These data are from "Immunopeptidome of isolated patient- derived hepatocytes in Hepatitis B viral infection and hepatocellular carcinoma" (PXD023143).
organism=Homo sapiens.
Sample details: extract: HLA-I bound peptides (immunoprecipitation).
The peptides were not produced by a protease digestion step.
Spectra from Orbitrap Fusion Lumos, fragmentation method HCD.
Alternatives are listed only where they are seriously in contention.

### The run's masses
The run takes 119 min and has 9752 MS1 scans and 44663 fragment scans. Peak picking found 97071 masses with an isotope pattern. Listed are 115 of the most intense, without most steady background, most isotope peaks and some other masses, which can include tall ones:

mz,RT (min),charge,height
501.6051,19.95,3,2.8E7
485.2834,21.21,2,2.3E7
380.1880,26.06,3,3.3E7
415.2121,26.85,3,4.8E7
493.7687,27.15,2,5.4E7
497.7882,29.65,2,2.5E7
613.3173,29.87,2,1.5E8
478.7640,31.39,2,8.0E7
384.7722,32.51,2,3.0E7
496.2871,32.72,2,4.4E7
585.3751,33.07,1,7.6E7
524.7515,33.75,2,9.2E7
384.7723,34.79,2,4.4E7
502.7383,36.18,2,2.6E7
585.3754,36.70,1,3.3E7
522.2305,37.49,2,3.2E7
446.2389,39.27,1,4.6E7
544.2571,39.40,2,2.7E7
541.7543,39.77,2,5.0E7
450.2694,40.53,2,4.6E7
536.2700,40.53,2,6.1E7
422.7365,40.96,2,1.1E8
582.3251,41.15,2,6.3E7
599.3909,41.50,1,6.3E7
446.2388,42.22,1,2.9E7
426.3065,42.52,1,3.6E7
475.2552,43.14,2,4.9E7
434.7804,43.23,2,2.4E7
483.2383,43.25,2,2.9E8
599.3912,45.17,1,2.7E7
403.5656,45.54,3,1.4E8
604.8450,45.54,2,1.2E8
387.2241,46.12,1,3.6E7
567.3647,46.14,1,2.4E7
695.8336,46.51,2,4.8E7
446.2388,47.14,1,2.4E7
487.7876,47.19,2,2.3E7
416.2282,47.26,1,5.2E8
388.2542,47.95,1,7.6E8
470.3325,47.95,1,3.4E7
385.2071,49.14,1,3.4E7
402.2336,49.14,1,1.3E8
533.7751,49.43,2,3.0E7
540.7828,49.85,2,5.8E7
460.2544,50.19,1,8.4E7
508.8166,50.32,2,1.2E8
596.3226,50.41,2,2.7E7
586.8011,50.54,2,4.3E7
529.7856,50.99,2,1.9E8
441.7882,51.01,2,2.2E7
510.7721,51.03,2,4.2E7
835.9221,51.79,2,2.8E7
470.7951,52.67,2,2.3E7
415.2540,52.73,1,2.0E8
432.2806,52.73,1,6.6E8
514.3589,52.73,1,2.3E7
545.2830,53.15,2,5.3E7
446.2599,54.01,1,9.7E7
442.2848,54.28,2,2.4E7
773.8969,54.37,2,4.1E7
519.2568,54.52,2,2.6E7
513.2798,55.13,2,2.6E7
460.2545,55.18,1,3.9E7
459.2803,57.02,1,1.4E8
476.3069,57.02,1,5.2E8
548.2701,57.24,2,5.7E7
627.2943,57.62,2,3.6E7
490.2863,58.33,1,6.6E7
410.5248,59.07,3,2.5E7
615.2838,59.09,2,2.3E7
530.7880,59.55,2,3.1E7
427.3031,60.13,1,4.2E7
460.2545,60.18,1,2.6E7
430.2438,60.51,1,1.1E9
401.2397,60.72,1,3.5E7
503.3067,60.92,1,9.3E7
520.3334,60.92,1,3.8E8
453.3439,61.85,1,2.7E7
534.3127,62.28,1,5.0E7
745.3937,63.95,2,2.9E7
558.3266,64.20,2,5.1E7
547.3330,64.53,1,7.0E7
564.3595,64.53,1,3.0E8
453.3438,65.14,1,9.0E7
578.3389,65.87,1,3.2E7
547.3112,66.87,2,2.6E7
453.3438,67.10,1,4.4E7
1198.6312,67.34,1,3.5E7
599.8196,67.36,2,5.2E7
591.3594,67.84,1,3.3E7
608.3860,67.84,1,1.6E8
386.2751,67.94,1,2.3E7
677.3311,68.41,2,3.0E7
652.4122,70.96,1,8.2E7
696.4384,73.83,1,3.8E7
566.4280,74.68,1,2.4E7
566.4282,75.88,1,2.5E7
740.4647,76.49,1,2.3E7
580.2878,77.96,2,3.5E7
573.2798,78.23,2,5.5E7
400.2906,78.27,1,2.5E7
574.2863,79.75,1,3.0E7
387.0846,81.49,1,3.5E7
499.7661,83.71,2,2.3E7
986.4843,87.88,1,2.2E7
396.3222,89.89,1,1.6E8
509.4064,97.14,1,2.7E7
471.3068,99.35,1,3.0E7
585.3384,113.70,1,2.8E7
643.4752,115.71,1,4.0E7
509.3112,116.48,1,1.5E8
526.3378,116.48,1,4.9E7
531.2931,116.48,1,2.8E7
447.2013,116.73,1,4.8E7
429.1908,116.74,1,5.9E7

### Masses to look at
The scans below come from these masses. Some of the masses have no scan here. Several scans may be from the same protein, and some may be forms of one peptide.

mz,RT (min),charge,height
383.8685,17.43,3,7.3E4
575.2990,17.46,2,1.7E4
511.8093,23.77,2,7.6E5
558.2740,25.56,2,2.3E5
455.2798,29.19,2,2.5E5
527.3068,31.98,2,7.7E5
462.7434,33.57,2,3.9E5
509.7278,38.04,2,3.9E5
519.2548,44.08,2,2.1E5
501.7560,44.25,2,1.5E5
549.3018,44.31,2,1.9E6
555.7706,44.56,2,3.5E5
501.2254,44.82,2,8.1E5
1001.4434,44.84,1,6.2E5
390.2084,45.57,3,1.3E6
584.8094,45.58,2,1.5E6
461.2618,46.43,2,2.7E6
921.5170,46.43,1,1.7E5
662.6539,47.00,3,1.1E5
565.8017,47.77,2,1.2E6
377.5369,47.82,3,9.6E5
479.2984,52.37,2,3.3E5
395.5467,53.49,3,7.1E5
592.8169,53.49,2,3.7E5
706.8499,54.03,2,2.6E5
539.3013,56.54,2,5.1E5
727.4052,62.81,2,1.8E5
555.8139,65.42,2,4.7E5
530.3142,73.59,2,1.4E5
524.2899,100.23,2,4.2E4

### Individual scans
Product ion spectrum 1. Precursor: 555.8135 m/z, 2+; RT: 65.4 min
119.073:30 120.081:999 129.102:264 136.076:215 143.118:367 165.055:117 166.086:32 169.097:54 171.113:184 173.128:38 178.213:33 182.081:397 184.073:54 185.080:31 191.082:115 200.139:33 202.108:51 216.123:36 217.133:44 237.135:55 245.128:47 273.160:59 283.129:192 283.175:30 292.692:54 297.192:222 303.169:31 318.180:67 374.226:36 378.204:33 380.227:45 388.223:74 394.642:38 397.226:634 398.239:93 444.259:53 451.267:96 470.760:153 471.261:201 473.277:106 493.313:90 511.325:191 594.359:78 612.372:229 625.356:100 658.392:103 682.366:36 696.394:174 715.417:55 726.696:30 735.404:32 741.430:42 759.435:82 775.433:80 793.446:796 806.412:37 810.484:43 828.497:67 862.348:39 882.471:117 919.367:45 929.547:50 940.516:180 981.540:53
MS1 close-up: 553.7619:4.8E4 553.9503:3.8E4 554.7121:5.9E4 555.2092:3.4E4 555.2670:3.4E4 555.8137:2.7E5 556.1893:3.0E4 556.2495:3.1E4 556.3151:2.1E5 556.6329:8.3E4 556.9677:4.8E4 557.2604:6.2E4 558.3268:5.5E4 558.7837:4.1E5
Proposed peptides:
1. GIFPAKTITY (confidence 99%)
Assignments:
mz,ion
120.081,Imm-F
136.076,Imm-Y
143.118,a2
169.097,int(PA)
171.113,b2
182.081,y1
200.139,int(AK)
217.133,int(FP-CO)
245.128,int(FP)
283.129,y2
297.192,int(PAK)
318.180,b3
378.204,y3-H2O
388.223,y7-H2O++
397.226,y7++
398.239,int(PAKT)
444.259,int(FPAK)
470.760,y8++
511.325,int(PAKTI)
612.372,int(PAKTIT)
625.356,y5
696.394,y6
715.417,b7
775.433,y7-H2O
793.446,y7
810.484,b8-H2O
828.497,b8
929.547,b9
940.516,y8

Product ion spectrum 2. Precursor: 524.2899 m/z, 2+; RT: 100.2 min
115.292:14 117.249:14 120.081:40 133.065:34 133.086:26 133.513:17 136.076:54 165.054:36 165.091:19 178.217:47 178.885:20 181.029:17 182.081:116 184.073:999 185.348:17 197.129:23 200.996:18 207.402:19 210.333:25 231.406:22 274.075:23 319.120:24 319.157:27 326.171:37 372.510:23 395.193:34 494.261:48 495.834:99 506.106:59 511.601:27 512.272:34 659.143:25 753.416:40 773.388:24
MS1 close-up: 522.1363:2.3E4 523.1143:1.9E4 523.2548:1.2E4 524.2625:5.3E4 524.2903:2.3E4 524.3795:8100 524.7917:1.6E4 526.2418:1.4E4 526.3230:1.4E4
Proposed peptides:
1. (pyro)-QLTSVQLLY (confidence 99%)
Assignments:
mz,ion
136.076,Imm-Y
182.081,y1
197.129,a2
326.171,b3
395.193,b4-H2O
494.261,b5-H2O
512.272,b5
753.416,b7

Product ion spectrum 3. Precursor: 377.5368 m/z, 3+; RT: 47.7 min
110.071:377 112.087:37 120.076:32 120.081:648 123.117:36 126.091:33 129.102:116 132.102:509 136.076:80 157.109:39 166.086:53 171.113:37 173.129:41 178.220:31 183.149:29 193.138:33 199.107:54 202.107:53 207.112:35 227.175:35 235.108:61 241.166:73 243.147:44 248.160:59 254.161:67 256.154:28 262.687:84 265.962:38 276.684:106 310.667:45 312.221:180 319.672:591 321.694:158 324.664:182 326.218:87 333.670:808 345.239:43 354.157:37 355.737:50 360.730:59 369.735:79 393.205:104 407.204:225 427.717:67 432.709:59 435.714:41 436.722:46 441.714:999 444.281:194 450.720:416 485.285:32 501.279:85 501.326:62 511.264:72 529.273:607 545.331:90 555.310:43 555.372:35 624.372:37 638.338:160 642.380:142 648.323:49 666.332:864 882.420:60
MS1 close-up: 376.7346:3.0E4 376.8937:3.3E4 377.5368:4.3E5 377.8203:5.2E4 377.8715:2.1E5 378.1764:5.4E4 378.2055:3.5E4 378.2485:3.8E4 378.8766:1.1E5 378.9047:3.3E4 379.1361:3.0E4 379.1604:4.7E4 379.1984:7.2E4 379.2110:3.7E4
Proposed peptides:
1. RPSTSHFSVL (confidence 99%)
Assignments:
mz,ion
110.071,Imm-H
112.087,Imm-R-NH3
120.081,Imm-F
132.102,y1
207.112,int(FS-CO)
235.108,int(FS)
254.161,b2
324.664,b6-H2O++
333.670,b6++
407.204,b7++
441.714,b8-H2O++
450.720,b8++
501.279,a5
511.264,b5-H2O
529.273,b5
638.338,a6
648.323,b6-H2O
666.332,b6
882.420,b8-H2O

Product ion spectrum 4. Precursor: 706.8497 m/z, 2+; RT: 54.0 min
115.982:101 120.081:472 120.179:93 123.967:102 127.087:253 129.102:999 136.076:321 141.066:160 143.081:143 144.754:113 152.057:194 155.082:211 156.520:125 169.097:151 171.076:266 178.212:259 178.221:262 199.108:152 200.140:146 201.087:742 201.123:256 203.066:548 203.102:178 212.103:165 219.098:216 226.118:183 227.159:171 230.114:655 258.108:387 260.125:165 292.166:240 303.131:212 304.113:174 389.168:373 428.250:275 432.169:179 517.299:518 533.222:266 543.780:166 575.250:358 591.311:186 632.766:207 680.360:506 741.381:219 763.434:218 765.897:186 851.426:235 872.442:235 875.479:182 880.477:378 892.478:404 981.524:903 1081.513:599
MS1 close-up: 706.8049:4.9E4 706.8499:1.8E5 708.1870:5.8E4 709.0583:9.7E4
Proposed peptides:
1. SDTQTSLYKGLEA (confidence 99%)
Assignments:
mz,ion
136.076,Imm-Y
201.087,y2-H2O
203.066,b2
219.098,y2
304.113,b3
428.250,int(KGLE)
432.169,b4
517.299,y5
533.222,b5
680.360,y6
880.477,y8
981.524,y9
1081.513,b10

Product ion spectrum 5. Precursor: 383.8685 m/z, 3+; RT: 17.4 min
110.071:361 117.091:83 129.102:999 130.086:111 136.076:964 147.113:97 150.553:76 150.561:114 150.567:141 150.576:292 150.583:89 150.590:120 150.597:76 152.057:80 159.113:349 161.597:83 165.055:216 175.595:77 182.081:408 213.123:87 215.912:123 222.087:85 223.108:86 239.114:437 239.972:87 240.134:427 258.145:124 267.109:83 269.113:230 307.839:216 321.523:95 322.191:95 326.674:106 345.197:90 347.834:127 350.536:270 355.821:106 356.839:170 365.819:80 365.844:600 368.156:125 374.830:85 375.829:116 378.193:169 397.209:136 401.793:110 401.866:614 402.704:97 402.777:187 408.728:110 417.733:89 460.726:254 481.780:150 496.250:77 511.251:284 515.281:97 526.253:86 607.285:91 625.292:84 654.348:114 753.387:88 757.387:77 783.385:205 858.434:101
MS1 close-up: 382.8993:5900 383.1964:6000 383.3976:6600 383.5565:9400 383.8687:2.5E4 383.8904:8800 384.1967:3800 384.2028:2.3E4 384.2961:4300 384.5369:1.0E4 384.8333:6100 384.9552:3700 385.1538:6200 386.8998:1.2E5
Proposed peptides:
1. KTHEKEKSY (confidence 99%)
Assignments:
mz,ion
110.071,Imm-H
136.076,Imm-Y
175.595,b3-NH3++
182.081,y1
213.123,b2-NH3
269.113,y2
368.156,int(THE)
378.193,precursor-NH3+++
397.209,y3
460.726,y7++
496.250,b4
511.251,y8++
515.281,int(EKEK)
526.253,y4
654.348,y5
753.387,b6
783.385,y6

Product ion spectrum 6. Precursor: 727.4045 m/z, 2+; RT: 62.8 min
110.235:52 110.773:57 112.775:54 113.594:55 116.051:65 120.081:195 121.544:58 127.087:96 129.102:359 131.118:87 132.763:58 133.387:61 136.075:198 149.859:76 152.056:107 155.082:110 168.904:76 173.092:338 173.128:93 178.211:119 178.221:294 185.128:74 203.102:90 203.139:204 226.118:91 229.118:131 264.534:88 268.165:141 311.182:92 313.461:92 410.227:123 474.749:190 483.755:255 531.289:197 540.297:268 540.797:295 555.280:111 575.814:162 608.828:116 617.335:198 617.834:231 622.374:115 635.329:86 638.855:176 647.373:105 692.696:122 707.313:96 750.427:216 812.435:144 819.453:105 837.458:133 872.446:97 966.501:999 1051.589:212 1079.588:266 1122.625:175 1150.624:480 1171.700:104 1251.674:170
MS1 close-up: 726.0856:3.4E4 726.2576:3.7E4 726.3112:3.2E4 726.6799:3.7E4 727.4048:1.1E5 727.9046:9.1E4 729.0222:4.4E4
Proposed peptides:
1. GPRPITQSELATAL (confidence 99%)
Assignments:
mz,ion
127.087,a2
155.082,b2
173.092,int(AT)
185.128,y2-H2O
203.139,y2
311.182,b3
410.227,b8-H2O++
474.749,b9-H2O++
483.755,b9++
531.289,b10-H2O++
540.297,b10++
540.797,b10++ isotope
575.814,b11++
617.335,b12-H2O++
617.834,b12-H2O++ isotope
622.374,b6
750.427,b7
819.453,b8-H2O
837.458,b8
966.501,b9
1051.589,a10
1079.588,b10
1122.625,a11
1150.624,b11
1251.674,b12

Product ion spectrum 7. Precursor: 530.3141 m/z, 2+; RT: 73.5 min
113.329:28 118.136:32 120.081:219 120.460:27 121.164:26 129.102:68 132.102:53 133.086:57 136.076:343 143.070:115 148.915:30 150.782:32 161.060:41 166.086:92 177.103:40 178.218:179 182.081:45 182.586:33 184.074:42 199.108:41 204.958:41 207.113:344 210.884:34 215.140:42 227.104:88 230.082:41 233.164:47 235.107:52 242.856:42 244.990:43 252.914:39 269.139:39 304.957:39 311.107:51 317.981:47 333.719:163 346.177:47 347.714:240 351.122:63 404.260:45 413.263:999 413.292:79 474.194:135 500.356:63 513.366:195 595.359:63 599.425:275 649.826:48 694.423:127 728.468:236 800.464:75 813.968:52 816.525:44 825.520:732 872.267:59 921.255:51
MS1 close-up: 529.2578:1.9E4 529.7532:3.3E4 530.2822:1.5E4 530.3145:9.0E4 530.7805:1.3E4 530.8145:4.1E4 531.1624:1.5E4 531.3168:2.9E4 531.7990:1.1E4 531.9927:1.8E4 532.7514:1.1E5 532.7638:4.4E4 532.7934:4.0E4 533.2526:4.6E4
Proposed peptides:
1. AYPEVRIVL (confidence 99%)
Assignments:
mz,ion
132.102,y1
136.076,Imm-Y
199.108,int(PE-CO)
207.113,a2
227.104,int(PE)
235.107,b2
404.260,y7-H2O++
413.263,y7++
500.356,y4
595.359,int(PEVRI)
599.425,y5
694.423,int(PEVRIV)
728.468,y6
825.520,y7

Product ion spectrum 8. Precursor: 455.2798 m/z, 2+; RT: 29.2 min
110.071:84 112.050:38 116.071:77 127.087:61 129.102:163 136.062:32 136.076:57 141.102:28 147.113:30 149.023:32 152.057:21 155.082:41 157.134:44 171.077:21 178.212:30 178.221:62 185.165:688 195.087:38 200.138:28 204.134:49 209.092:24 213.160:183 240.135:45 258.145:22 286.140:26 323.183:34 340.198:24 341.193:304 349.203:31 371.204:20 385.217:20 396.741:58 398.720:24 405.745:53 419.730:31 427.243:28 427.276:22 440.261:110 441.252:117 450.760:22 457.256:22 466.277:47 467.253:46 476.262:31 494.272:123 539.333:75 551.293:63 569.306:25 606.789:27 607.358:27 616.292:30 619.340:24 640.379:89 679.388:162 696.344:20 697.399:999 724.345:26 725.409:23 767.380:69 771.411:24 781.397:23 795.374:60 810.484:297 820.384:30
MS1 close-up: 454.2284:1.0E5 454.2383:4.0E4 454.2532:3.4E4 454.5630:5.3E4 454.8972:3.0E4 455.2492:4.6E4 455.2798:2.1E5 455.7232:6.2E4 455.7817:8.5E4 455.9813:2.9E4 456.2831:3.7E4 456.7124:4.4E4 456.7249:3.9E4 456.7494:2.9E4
Proposed peptides:
1. VLGTVVHGK (confidence 99%)
Assignments:
mz,ion
110.071,Imm-H
129.102,y1-H2O
147.113,y1
185.165,a2
195.087,int(HG)
204.134,y2
213.160,b2
240.135,int(GTV-H2O)
258.145,int(GTV)
323.183,y3-H2O
340.198,y7-H2O++
341.193,y3
349.203,y7++
396.741,y8-H2O++
405.745,y8++
440.261,y4
539.333,y5
640.379,y6
679.388,y7-H2O
697.399,y7
810.484,y8

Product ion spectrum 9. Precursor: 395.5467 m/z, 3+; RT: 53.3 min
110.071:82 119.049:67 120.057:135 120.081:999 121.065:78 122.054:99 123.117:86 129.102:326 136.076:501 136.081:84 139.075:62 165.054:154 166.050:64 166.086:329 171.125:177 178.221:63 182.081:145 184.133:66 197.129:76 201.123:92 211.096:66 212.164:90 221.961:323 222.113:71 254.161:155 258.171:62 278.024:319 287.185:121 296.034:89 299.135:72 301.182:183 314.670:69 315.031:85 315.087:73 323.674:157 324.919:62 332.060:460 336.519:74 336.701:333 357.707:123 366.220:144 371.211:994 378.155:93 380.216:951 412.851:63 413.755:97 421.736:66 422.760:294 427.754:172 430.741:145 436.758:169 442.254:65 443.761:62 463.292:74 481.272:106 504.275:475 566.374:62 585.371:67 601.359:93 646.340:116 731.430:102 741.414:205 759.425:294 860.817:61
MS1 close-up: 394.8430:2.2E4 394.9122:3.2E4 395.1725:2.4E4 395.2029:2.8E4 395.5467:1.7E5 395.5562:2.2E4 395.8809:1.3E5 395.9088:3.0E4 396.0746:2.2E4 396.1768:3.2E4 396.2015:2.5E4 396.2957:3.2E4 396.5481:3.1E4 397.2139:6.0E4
Proposed peptides:
1. LPRPHASIM(ox)F (confidence 98%)
Assignments:
mz,ion
110.071,Imm-H
120.081,Imm-F
166.086,y1
201.123,int(SI)
254.161,int(PR)
301.182,b5++
336.701,b6++
371.211,b7-H2O++
380.216,b7++
427.754,b8-H2O++
436.758,b8++
601.359,b5
646.340,int(PRPHAS)
731.430,a7
741.414,b7-H2O
759.425,b7

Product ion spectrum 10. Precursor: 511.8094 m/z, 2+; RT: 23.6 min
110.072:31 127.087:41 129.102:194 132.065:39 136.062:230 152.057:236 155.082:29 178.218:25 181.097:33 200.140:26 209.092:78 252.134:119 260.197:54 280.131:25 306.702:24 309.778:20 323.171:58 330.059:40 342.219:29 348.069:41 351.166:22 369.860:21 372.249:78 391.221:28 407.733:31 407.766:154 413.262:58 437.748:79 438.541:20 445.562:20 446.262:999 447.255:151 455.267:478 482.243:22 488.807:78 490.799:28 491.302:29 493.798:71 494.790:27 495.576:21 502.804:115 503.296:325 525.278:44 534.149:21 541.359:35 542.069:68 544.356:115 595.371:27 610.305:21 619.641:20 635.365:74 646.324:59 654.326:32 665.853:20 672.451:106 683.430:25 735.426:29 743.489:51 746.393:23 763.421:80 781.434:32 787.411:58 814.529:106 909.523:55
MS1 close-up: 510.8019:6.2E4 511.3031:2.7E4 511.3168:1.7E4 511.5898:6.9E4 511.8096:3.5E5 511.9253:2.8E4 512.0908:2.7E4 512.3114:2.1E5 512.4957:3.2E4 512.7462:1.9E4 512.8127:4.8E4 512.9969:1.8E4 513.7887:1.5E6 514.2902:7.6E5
Proposed peptides:
1. (pyro)-QPAAKRQKL (confidence 99%)
Assignments:
mz,ion
181.097,a2
200.140,int(AK)
209.092,b2
252.134,a3
260.197,y2
280.131,b3
323.171,a4
351.166,b4
372.249,y6++
407.766,y7++
413.262,int(KRQ)
437.748,b8-NH3++
446.262,b8++
502.804,precursor-H2O++
503.296,precursor-NH3++
541.359,int(KRQK)
544.356,y4
635.365,b6
672.451,y5
735.426,a7
743.489,y6
746.393,b7-NH3
763.421,b7
814.529,y7

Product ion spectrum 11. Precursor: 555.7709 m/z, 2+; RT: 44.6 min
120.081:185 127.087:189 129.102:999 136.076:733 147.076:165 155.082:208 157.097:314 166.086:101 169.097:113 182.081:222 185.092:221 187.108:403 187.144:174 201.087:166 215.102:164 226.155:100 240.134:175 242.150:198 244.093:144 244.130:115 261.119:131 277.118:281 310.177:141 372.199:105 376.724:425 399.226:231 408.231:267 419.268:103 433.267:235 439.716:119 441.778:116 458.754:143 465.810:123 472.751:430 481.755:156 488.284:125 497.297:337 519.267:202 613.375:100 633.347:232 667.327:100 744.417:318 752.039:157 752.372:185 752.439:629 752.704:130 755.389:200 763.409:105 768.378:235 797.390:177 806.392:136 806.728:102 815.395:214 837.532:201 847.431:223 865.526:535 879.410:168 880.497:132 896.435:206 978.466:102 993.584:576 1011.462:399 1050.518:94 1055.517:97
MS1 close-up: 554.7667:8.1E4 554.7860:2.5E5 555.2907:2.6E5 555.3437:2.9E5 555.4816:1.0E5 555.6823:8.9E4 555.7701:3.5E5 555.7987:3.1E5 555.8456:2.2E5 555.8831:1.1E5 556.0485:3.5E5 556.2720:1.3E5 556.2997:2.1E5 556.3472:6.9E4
Proposed peptides:
1. VDQTDLEKY (confidence 99%)
Assignments:
mz,ion
136.076,Imm-Y
182.081,y1
187.108,a2
215.102,b2
310.177,y2
439.716,y7-H2O++
667.327,y5
768.378,y6
879.410,y7-NH3
896.435,y7
1011.462,y8

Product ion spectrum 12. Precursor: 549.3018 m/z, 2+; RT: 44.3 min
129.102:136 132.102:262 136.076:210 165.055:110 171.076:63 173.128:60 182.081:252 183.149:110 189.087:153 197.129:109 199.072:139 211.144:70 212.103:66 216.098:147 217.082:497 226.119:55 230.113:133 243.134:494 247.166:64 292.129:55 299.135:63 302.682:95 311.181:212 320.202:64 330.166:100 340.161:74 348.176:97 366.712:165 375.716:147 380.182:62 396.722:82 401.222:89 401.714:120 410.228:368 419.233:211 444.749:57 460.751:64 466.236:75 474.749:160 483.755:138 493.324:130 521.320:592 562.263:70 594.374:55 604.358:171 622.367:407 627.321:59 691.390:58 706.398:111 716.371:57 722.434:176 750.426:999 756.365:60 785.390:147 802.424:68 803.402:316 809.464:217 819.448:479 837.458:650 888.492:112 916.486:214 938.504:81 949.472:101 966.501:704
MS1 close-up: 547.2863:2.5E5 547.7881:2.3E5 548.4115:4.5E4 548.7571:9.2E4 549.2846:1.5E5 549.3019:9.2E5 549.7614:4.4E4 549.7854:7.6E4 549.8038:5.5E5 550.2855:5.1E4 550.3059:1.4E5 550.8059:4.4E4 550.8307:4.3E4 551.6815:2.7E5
Relative to scan 6, this peptide measures about 356.21 Da lighter. Shared peaks include scan 6's b3, b6, b7, b8, b9 and b9++.
Proposed peptides:
1. GPRPITQSEL (confidence 99%)
Assignments:
mz,ion
132.102,y1
183.149,int(PI-CO)
189.087,int(SE-CO)
199.072,int(SE-H2O)
211.144,int(PI)
212.103,int(TQ-H2O)
216.098,int(QS)
217.082,int(SE)
230.113,int(TQ)
243.134,y2-H2O
302.682,b6-H2O++
311.181,b3
330.166,y3-H2O
348.176,y3
366.712,b7-H2O++
375.716,b7++
410.228,b8-H2O++
419.233,b8++
474.749,b9-H2O++
483.755,b9++
493.324,a5
521.320,b5
594.374,a6
604.358,b6-H2O
622.367,b6
722.434,a7
750.426,b7
809.464,a8
819.448,b8-H2O
837.458,b8
938.504,a9
949.472,b9-NH3
966.501,b9

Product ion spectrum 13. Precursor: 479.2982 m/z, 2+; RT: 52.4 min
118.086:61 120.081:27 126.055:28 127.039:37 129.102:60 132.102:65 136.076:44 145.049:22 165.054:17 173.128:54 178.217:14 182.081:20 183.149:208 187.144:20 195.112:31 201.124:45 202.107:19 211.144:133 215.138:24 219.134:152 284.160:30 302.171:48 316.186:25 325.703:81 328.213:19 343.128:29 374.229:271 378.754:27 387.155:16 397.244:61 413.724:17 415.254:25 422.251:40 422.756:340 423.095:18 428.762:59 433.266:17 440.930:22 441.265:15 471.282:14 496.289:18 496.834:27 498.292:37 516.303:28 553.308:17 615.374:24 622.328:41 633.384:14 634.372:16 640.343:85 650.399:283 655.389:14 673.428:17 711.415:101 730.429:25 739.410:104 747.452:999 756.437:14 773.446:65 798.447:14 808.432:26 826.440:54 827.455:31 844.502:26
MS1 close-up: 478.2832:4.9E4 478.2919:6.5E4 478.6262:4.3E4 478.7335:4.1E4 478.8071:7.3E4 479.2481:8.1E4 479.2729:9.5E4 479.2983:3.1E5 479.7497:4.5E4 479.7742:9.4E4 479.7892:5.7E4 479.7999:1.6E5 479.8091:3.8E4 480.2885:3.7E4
Proposed peptides:
1. LPPPRPPLA (confidence 85%)
Assignments:
mz,ion
183.149,a2
195.112,int(PP)
211.144,b2
325.703,y6++
374.229,y7++
397.244,y4
422.756,y8++
650.399,y6
730.429,y7-NH3
747.452,y7
844.502,y8

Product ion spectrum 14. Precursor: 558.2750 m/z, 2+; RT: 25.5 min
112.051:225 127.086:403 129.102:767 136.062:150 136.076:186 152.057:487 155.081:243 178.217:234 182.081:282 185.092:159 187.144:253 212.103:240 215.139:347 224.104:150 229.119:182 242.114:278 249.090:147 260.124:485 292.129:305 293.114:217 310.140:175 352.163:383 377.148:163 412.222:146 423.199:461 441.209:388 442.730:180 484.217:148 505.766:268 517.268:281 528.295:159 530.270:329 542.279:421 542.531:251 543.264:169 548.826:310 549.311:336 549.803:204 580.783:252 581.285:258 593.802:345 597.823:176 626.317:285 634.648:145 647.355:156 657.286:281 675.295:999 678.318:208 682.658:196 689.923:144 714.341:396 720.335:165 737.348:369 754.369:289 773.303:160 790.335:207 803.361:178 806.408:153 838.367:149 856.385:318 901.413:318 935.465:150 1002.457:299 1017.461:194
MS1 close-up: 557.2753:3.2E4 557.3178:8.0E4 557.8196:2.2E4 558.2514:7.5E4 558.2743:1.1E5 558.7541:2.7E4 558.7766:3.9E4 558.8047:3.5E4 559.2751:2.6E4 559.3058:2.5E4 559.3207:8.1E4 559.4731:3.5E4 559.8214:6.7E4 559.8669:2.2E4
Proposed peptides:
1. ITM(ox)QSTKQY (confidence 99%)
Assignments:
mz,ion
136.076,Imm-Y
182.081,y1
187.144,a2
215.139,b2
292.129,y2-H2O
293.114,y2-NH3
310.140,y2
626.317,y5
678.318,b6
737.348,y6-NH3
754.369,y6
806.408,b7
901.413,y7
1002.457,y8

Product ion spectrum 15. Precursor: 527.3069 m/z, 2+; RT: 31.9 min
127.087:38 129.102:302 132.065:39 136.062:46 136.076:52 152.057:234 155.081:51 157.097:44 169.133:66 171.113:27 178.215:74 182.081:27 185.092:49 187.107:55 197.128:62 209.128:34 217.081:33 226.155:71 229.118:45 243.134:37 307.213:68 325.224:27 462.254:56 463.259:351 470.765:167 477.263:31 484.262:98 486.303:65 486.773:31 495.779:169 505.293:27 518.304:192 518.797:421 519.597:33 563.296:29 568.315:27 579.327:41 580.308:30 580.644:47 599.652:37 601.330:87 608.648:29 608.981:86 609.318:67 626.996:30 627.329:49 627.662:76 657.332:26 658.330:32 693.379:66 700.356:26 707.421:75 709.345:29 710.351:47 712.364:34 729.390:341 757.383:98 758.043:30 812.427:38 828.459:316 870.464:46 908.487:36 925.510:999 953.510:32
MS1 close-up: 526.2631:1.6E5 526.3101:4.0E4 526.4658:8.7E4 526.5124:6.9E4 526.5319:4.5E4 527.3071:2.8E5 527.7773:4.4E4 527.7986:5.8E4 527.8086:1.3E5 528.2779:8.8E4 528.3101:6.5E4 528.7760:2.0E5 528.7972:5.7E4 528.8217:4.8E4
Proposed peptides:
1. KPVQDRPTL (confidence 99%)
Assignments:
mz,ion
169.133,int(PV-CO)
197.128,int(PV)
209.128,b2-NH3
226.155,b2
307.213,b3-H2O
325.224,b3
463.259,y8++
486.303,y4
518.304,precursor-H2O++
518.797,precursor-NH3++
568.315,b5
601.330,y5
712.364,y6-NH3
729.390,y6
828.459,y7
908.487,y8-NH3
925.510,y8

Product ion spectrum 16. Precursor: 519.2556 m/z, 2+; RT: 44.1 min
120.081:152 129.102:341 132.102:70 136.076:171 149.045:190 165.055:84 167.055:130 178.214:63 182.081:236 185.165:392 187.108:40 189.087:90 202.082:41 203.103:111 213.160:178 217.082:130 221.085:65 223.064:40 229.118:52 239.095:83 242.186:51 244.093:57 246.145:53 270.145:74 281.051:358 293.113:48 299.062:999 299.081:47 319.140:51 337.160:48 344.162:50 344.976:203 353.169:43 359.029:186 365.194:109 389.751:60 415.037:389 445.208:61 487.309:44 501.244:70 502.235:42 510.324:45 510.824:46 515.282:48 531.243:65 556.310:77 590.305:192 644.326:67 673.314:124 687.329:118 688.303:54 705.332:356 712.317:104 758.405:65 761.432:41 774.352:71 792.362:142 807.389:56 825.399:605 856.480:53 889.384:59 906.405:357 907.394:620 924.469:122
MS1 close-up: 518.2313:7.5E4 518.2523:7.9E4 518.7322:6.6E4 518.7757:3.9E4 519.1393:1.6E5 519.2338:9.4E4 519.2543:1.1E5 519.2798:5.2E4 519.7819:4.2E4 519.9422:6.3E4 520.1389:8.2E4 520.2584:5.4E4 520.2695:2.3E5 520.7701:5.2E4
Proposed peptides:
1. (pyro)-QPRPQDSNL (confidence 99%)
Assignments:
mz,ion
132.102,y1
229.118,y2-NH3
246.145,y2
344.162,b6-H2O++
353.169,b6++
365.194,b3
590.305,b5
673.314,y6
688.303,b6-NH3
705.332,b6
774.352,b7-H2O
792.362,b7
889.384,b8-NH3
906.405,b8

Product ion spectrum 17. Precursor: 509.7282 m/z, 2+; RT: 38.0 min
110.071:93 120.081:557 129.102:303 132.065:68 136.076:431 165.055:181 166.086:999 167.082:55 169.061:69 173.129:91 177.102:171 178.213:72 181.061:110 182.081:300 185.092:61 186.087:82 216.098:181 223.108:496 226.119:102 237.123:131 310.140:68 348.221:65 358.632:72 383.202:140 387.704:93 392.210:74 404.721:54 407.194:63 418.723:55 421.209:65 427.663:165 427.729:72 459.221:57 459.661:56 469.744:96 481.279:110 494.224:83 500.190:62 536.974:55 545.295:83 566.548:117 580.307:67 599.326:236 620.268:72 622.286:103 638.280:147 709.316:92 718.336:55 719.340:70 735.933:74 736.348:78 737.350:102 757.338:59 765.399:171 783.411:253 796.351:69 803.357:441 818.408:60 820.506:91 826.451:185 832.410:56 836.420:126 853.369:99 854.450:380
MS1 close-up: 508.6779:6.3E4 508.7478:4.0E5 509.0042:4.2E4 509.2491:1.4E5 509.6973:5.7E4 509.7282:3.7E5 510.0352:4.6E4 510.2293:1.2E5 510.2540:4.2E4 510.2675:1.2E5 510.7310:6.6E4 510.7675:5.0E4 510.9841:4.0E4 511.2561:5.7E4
Proposed peptides:
1. SQKDYSSGF (confidence 99%)
Assignments:
mz,ion
120.081,Imm-F
136.076,Imm-Y
166.086,y1
216.098,b2
223.108,y2
310.140,y3
407.194,int(KDY)
459.221,b4
494.224,int(KDYS)
622.286,b5
709.316,b6
796.351,b7
803.357,y7
853.369,b8

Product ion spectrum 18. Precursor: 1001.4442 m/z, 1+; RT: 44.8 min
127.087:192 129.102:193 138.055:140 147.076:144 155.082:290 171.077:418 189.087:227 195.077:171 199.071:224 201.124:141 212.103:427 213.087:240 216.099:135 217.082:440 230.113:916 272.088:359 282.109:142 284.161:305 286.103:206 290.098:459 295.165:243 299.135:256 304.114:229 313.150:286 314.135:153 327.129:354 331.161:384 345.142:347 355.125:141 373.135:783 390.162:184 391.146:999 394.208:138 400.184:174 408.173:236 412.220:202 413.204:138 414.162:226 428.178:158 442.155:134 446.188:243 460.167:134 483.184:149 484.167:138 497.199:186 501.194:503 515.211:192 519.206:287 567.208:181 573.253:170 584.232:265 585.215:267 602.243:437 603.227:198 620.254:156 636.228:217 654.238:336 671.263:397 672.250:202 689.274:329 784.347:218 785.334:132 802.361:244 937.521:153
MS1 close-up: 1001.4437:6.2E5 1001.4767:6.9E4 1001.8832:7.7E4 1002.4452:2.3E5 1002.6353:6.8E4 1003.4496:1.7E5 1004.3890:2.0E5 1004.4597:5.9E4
Proposed peptides:
1. SSDTQTSLY (confidence 99%)
Assignments:
mz,ion
147.076,a2
286.103,int(SDT-H2O)
290.098,b3
295.165,y2
304.114,int(SDT)
313.150,int(TQT-H2O)
327.129,int(DTQ-H2O)
331.161,int(TQT)
345.142,int(DTQ)
373.135,b4-H2O
391.146,b4
446.188,int(DTQT)
501.194,b5-H2O
519.206,b5
602.243,b6-H2O
603.227,b6-NH3
620.254,b6
689.274,b7-H2O
802.361,b8-H2O

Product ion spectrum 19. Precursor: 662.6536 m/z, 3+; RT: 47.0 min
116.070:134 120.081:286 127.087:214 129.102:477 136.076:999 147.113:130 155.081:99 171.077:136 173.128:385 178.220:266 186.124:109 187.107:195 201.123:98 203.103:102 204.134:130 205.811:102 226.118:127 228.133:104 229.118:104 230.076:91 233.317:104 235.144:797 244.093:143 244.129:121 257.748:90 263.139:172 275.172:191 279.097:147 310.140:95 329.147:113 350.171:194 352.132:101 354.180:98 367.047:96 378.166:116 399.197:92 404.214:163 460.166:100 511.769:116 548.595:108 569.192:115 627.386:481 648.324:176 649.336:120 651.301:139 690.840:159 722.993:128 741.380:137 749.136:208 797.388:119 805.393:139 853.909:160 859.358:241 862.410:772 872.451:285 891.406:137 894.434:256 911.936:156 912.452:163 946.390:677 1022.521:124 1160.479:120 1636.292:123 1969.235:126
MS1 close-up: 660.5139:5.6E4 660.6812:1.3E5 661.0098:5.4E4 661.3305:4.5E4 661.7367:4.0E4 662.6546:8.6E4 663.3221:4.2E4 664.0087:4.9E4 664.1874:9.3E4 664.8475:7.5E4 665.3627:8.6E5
Proposed peptides:
1. YVDQTDLEKYNNVEAGK (confidence 99%)
Assignments:
mz,ion
129.102,y1-H2O
136.076,Imm-Y
147.113,y1
186.124,y2-H2O
187.107,y2-NH3
204.134,y2
235.144,a2
263.139,b2
275.172,y3
350.171,a3
378.166,b3
404.214,y4
460.166,int(DQTD)
511.769,y9++
862.410,y15++
894.434,y8
911.936,y16++
1022.521,y9

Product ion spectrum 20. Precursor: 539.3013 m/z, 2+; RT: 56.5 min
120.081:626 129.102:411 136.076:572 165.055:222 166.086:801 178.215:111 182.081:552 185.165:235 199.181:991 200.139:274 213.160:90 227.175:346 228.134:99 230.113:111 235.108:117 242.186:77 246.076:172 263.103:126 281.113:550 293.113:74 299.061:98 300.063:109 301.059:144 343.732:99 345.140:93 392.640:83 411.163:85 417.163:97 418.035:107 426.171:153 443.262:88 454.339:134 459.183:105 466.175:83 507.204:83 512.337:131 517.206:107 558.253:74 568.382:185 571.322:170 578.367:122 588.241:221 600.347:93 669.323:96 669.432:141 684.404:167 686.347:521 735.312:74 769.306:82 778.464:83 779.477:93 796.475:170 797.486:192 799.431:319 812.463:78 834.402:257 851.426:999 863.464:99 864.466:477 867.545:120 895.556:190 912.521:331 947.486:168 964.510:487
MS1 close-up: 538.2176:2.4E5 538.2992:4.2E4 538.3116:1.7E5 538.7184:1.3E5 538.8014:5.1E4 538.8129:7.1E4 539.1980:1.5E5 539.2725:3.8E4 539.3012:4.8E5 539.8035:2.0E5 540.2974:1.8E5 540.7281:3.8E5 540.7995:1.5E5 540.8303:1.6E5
Proposed peptides:
1. ILKVNTQDF (confidence 99%)
Assignments:
mz,ion
120.081,Imm-F
166.086,y1
199.181,a2
227.175,b2
230.113,int(TQ)
242.186,int(LK)
263.103,y2-H2O
281.113,y2
345.140,int(TQD)
443.262,int(KVNT)
454.339,b4
459.183,int(NTQD)
568.382,b5
669.432,b6
779.477,b7-H2O
797.486,b7
834.402,y7-NH3
851.426,y7
912.521,b8
947.486,y8-NH3
964.510,y8

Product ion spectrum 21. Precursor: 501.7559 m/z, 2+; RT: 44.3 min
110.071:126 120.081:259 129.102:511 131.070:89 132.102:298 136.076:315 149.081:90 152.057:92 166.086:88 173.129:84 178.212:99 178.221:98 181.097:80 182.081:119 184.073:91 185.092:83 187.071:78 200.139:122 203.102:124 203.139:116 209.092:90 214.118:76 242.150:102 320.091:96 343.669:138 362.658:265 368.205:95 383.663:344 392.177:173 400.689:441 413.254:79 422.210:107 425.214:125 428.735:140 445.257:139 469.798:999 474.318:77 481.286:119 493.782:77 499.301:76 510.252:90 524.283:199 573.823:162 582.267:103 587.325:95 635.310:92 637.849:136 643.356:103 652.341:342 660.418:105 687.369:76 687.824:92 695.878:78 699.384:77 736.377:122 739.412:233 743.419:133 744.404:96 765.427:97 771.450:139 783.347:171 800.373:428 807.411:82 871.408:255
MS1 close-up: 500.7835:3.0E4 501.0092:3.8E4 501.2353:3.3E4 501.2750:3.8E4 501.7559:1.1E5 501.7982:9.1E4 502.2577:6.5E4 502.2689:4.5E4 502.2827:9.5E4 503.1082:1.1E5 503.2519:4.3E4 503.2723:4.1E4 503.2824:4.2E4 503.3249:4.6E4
Proposed peptides:
1. NPRIGM(ox)DAL (confidence 65%)
Assignments:
mz,ion
132.102,y1
203.139,y2
320.091,int(GM(ox)D)
368.205,b3
392.177,b7-NH3++
400.689,b7++
481.286,b4
635.310,y6
736.377,b7-CH4SO
783.347,b7-NH3
800.373,b7
807.411,b8-CH4SO
871.408,b8

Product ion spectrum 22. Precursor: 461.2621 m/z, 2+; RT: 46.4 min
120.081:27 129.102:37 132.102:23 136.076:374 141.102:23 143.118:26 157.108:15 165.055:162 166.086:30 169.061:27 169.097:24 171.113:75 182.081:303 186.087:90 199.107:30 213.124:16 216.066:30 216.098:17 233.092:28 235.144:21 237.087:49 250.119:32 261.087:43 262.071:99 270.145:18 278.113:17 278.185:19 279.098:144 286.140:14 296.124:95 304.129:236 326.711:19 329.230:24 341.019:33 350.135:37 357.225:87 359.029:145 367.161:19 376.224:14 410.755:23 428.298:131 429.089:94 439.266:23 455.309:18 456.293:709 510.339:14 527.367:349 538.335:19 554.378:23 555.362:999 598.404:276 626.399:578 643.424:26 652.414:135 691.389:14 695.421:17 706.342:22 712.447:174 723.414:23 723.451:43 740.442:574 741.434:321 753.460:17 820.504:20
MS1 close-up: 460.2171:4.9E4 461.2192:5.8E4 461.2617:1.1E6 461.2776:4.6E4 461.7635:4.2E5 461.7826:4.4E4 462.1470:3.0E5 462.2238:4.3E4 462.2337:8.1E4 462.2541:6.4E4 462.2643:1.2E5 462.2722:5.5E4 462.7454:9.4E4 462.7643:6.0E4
Proposed peptides:
1. RSIVVANY (confidence 99%)
Assignments:
mz,ion
136.076,Imm-Y
143.118,int(VA-CO)
171.113,int(VA)
182.081,y1
186.087,int(AN)
278.113,y2-H2O
278.185,b5++
279.098,y2-NH3
296.124,y2
329.230,a3
350.135,y3-NH3
357.225,b3
367.161,y3
428.298,a4
439.266,b4-NH3
456.293,b4
527.367,a5
538.335,b5-NH3
555.362,b5
598.404,a6
626.399,b6
712.447,a7
723.414,b7-NH3
740.442,b7
Further peaks fit a co-eluting peptide: APTPARPVL/2 at m/z 461.28, with y1 132.102, b2 169.097, b3 270.145, y6 652.414, b7 691.389, y7 753.460

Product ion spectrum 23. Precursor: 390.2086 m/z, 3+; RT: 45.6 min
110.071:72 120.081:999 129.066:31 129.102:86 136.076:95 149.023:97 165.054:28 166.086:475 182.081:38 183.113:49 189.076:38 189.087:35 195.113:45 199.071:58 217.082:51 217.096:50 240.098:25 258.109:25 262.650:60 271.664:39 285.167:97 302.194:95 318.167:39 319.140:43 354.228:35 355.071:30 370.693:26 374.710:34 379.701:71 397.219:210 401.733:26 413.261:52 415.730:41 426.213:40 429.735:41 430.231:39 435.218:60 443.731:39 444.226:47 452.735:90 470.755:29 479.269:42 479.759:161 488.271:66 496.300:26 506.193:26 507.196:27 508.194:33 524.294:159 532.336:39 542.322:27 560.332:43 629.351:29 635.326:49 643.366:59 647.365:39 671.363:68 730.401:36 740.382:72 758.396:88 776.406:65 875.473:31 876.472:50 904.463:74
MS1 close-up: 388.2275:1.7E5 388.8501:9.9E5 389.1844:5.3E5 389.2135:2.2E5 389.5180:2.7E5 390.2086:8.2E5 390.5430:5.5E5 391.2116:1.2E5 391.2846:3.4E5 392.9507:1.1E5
Proposed peptides:
1. RQKFSEQVF (confidence 99%)
Assignments:
mz,ion
120.081,Imm-F
166.086,y1
189.087,int(SE-CO)
199.071,int(SE-H2O)
217.082,int(SE)
240.098,int(EQ-H2O)
258.109,int(EQ)
271.664,b4-H2O++
285.167,b2
379.701,b6-H2O++
413.261,b3
443.731,b7-H2O++
444.226,b7-NH3++
452.735,b7++
532.336,a4
542.322,b4-H2O
560.332,b4
629.351,b5-H2O
647.365,b5
758.396,b6-H2O
776.406,b6
876.472,a7
904.463,b7

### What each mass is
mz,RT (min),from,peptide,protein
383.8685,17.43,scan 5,KTHEKEKSY,ZSCAN18
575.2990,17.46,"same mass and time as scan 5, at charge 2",KTHEKEKSY,ZSCAN18
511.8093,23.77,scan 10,(pyro)-QPAAKRQKL,MTA2
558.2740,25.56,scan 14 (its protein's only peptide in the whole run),ITM(ox)QSTKQY,FBXL5 (rests on one peptide)
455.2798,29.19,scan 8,VLGTVVHGK,MTCH2
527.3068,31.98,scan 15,KPVQDRPTL,HPD
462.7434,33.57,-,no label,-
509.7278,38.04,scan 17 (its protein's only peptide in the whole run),SQKDYSSGF,CTTN (rests on one peptide)
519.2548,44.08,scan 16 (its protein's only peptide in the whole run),(pyro)-QPRPQDSNL,PHF8 (rests on one peptide)
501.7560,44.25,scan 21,NPRIGM(ox)DAL (uncertain),"DHX38, if the peptide is right"
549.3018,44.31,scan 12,GPRPITQSEL,UBL7
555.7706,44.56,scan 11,VDQTDLEKY,HMGCS2
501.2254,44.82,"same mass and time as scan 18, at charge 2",SSDTQTSLY,HMGCS2
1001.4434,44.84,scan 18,SSDTQTSLY,HMGCS2
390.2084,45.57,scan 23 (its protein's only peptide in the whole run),RQKFSEQVF,FLOT1 (rests on one peptide)
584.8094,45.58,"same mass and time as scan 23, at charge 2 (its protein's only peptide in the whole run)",RQKFSEQVF,FLOT1 (rests on one peptide)
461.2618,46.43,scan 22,RSIVVANY,HPD
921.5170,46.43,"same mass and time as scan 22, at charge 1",RSIVVANY,HPD
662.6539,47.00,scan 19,YVDQTDLEKYNNVEAGK,HMGCS2
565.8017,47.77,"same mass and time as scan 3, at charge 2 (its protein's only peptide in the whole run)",RPSTSHFSVL,SIGLEC11 (or a close relative) (rests on one peptide)
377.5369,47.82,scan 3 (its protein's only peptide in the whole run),RPSTSHFSVL,SIGLEC11 (or a close relative) (rests on one peptide)
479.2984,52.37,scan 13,LPPPRPPLA,-
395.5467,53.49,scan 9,LPRPHASIM(ox)F,DHX9
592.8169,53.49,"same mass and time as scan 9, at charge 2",LPRPHASIM(ox)F,DHX9
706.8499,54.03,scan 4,SDTQTSLYKGLEA,HMGCS2
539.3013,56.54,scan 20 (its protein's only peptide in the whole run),ILKVNTQDF,TJP2 (rests on one peptide)
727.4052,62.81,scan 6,GPRPITQSELATAL,UBL7
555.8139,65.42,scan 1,GIFPAKTITY,EIF2A
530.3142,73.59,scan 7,AYPEVRIVL,DHX9
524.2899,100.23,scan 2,(pyro)-QLTSVQLLY,VPS13A

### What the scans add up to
- Scans 4, 11, 18 and 19: 4 peptides of Hydroxymethylglutaryl-CoA synthase, mitochondrial (HMGCS2, P54868). These scans cover residues 67-83 and 324-337 of its 508 residues.
- Scans 6 and 12: 2 peptides of Ubiquitin-like protein 7 (UBL7, Q96S82). These scans cover residues 263-276 of its 380 residues.
- Scans 7 and 9: 2 peptides of ATP-dependent RNA helicase A (DHX9, Q08211). These scans cover residues 479-488 and 533-541 of its 1270 residues.
- Scans 15 and 22: 2 peptides of 4-hydroxyphenylpyruvate dioxygenase (HPD, P32754). These scans cover residues 225-232 and 338-346 of its 393 residues.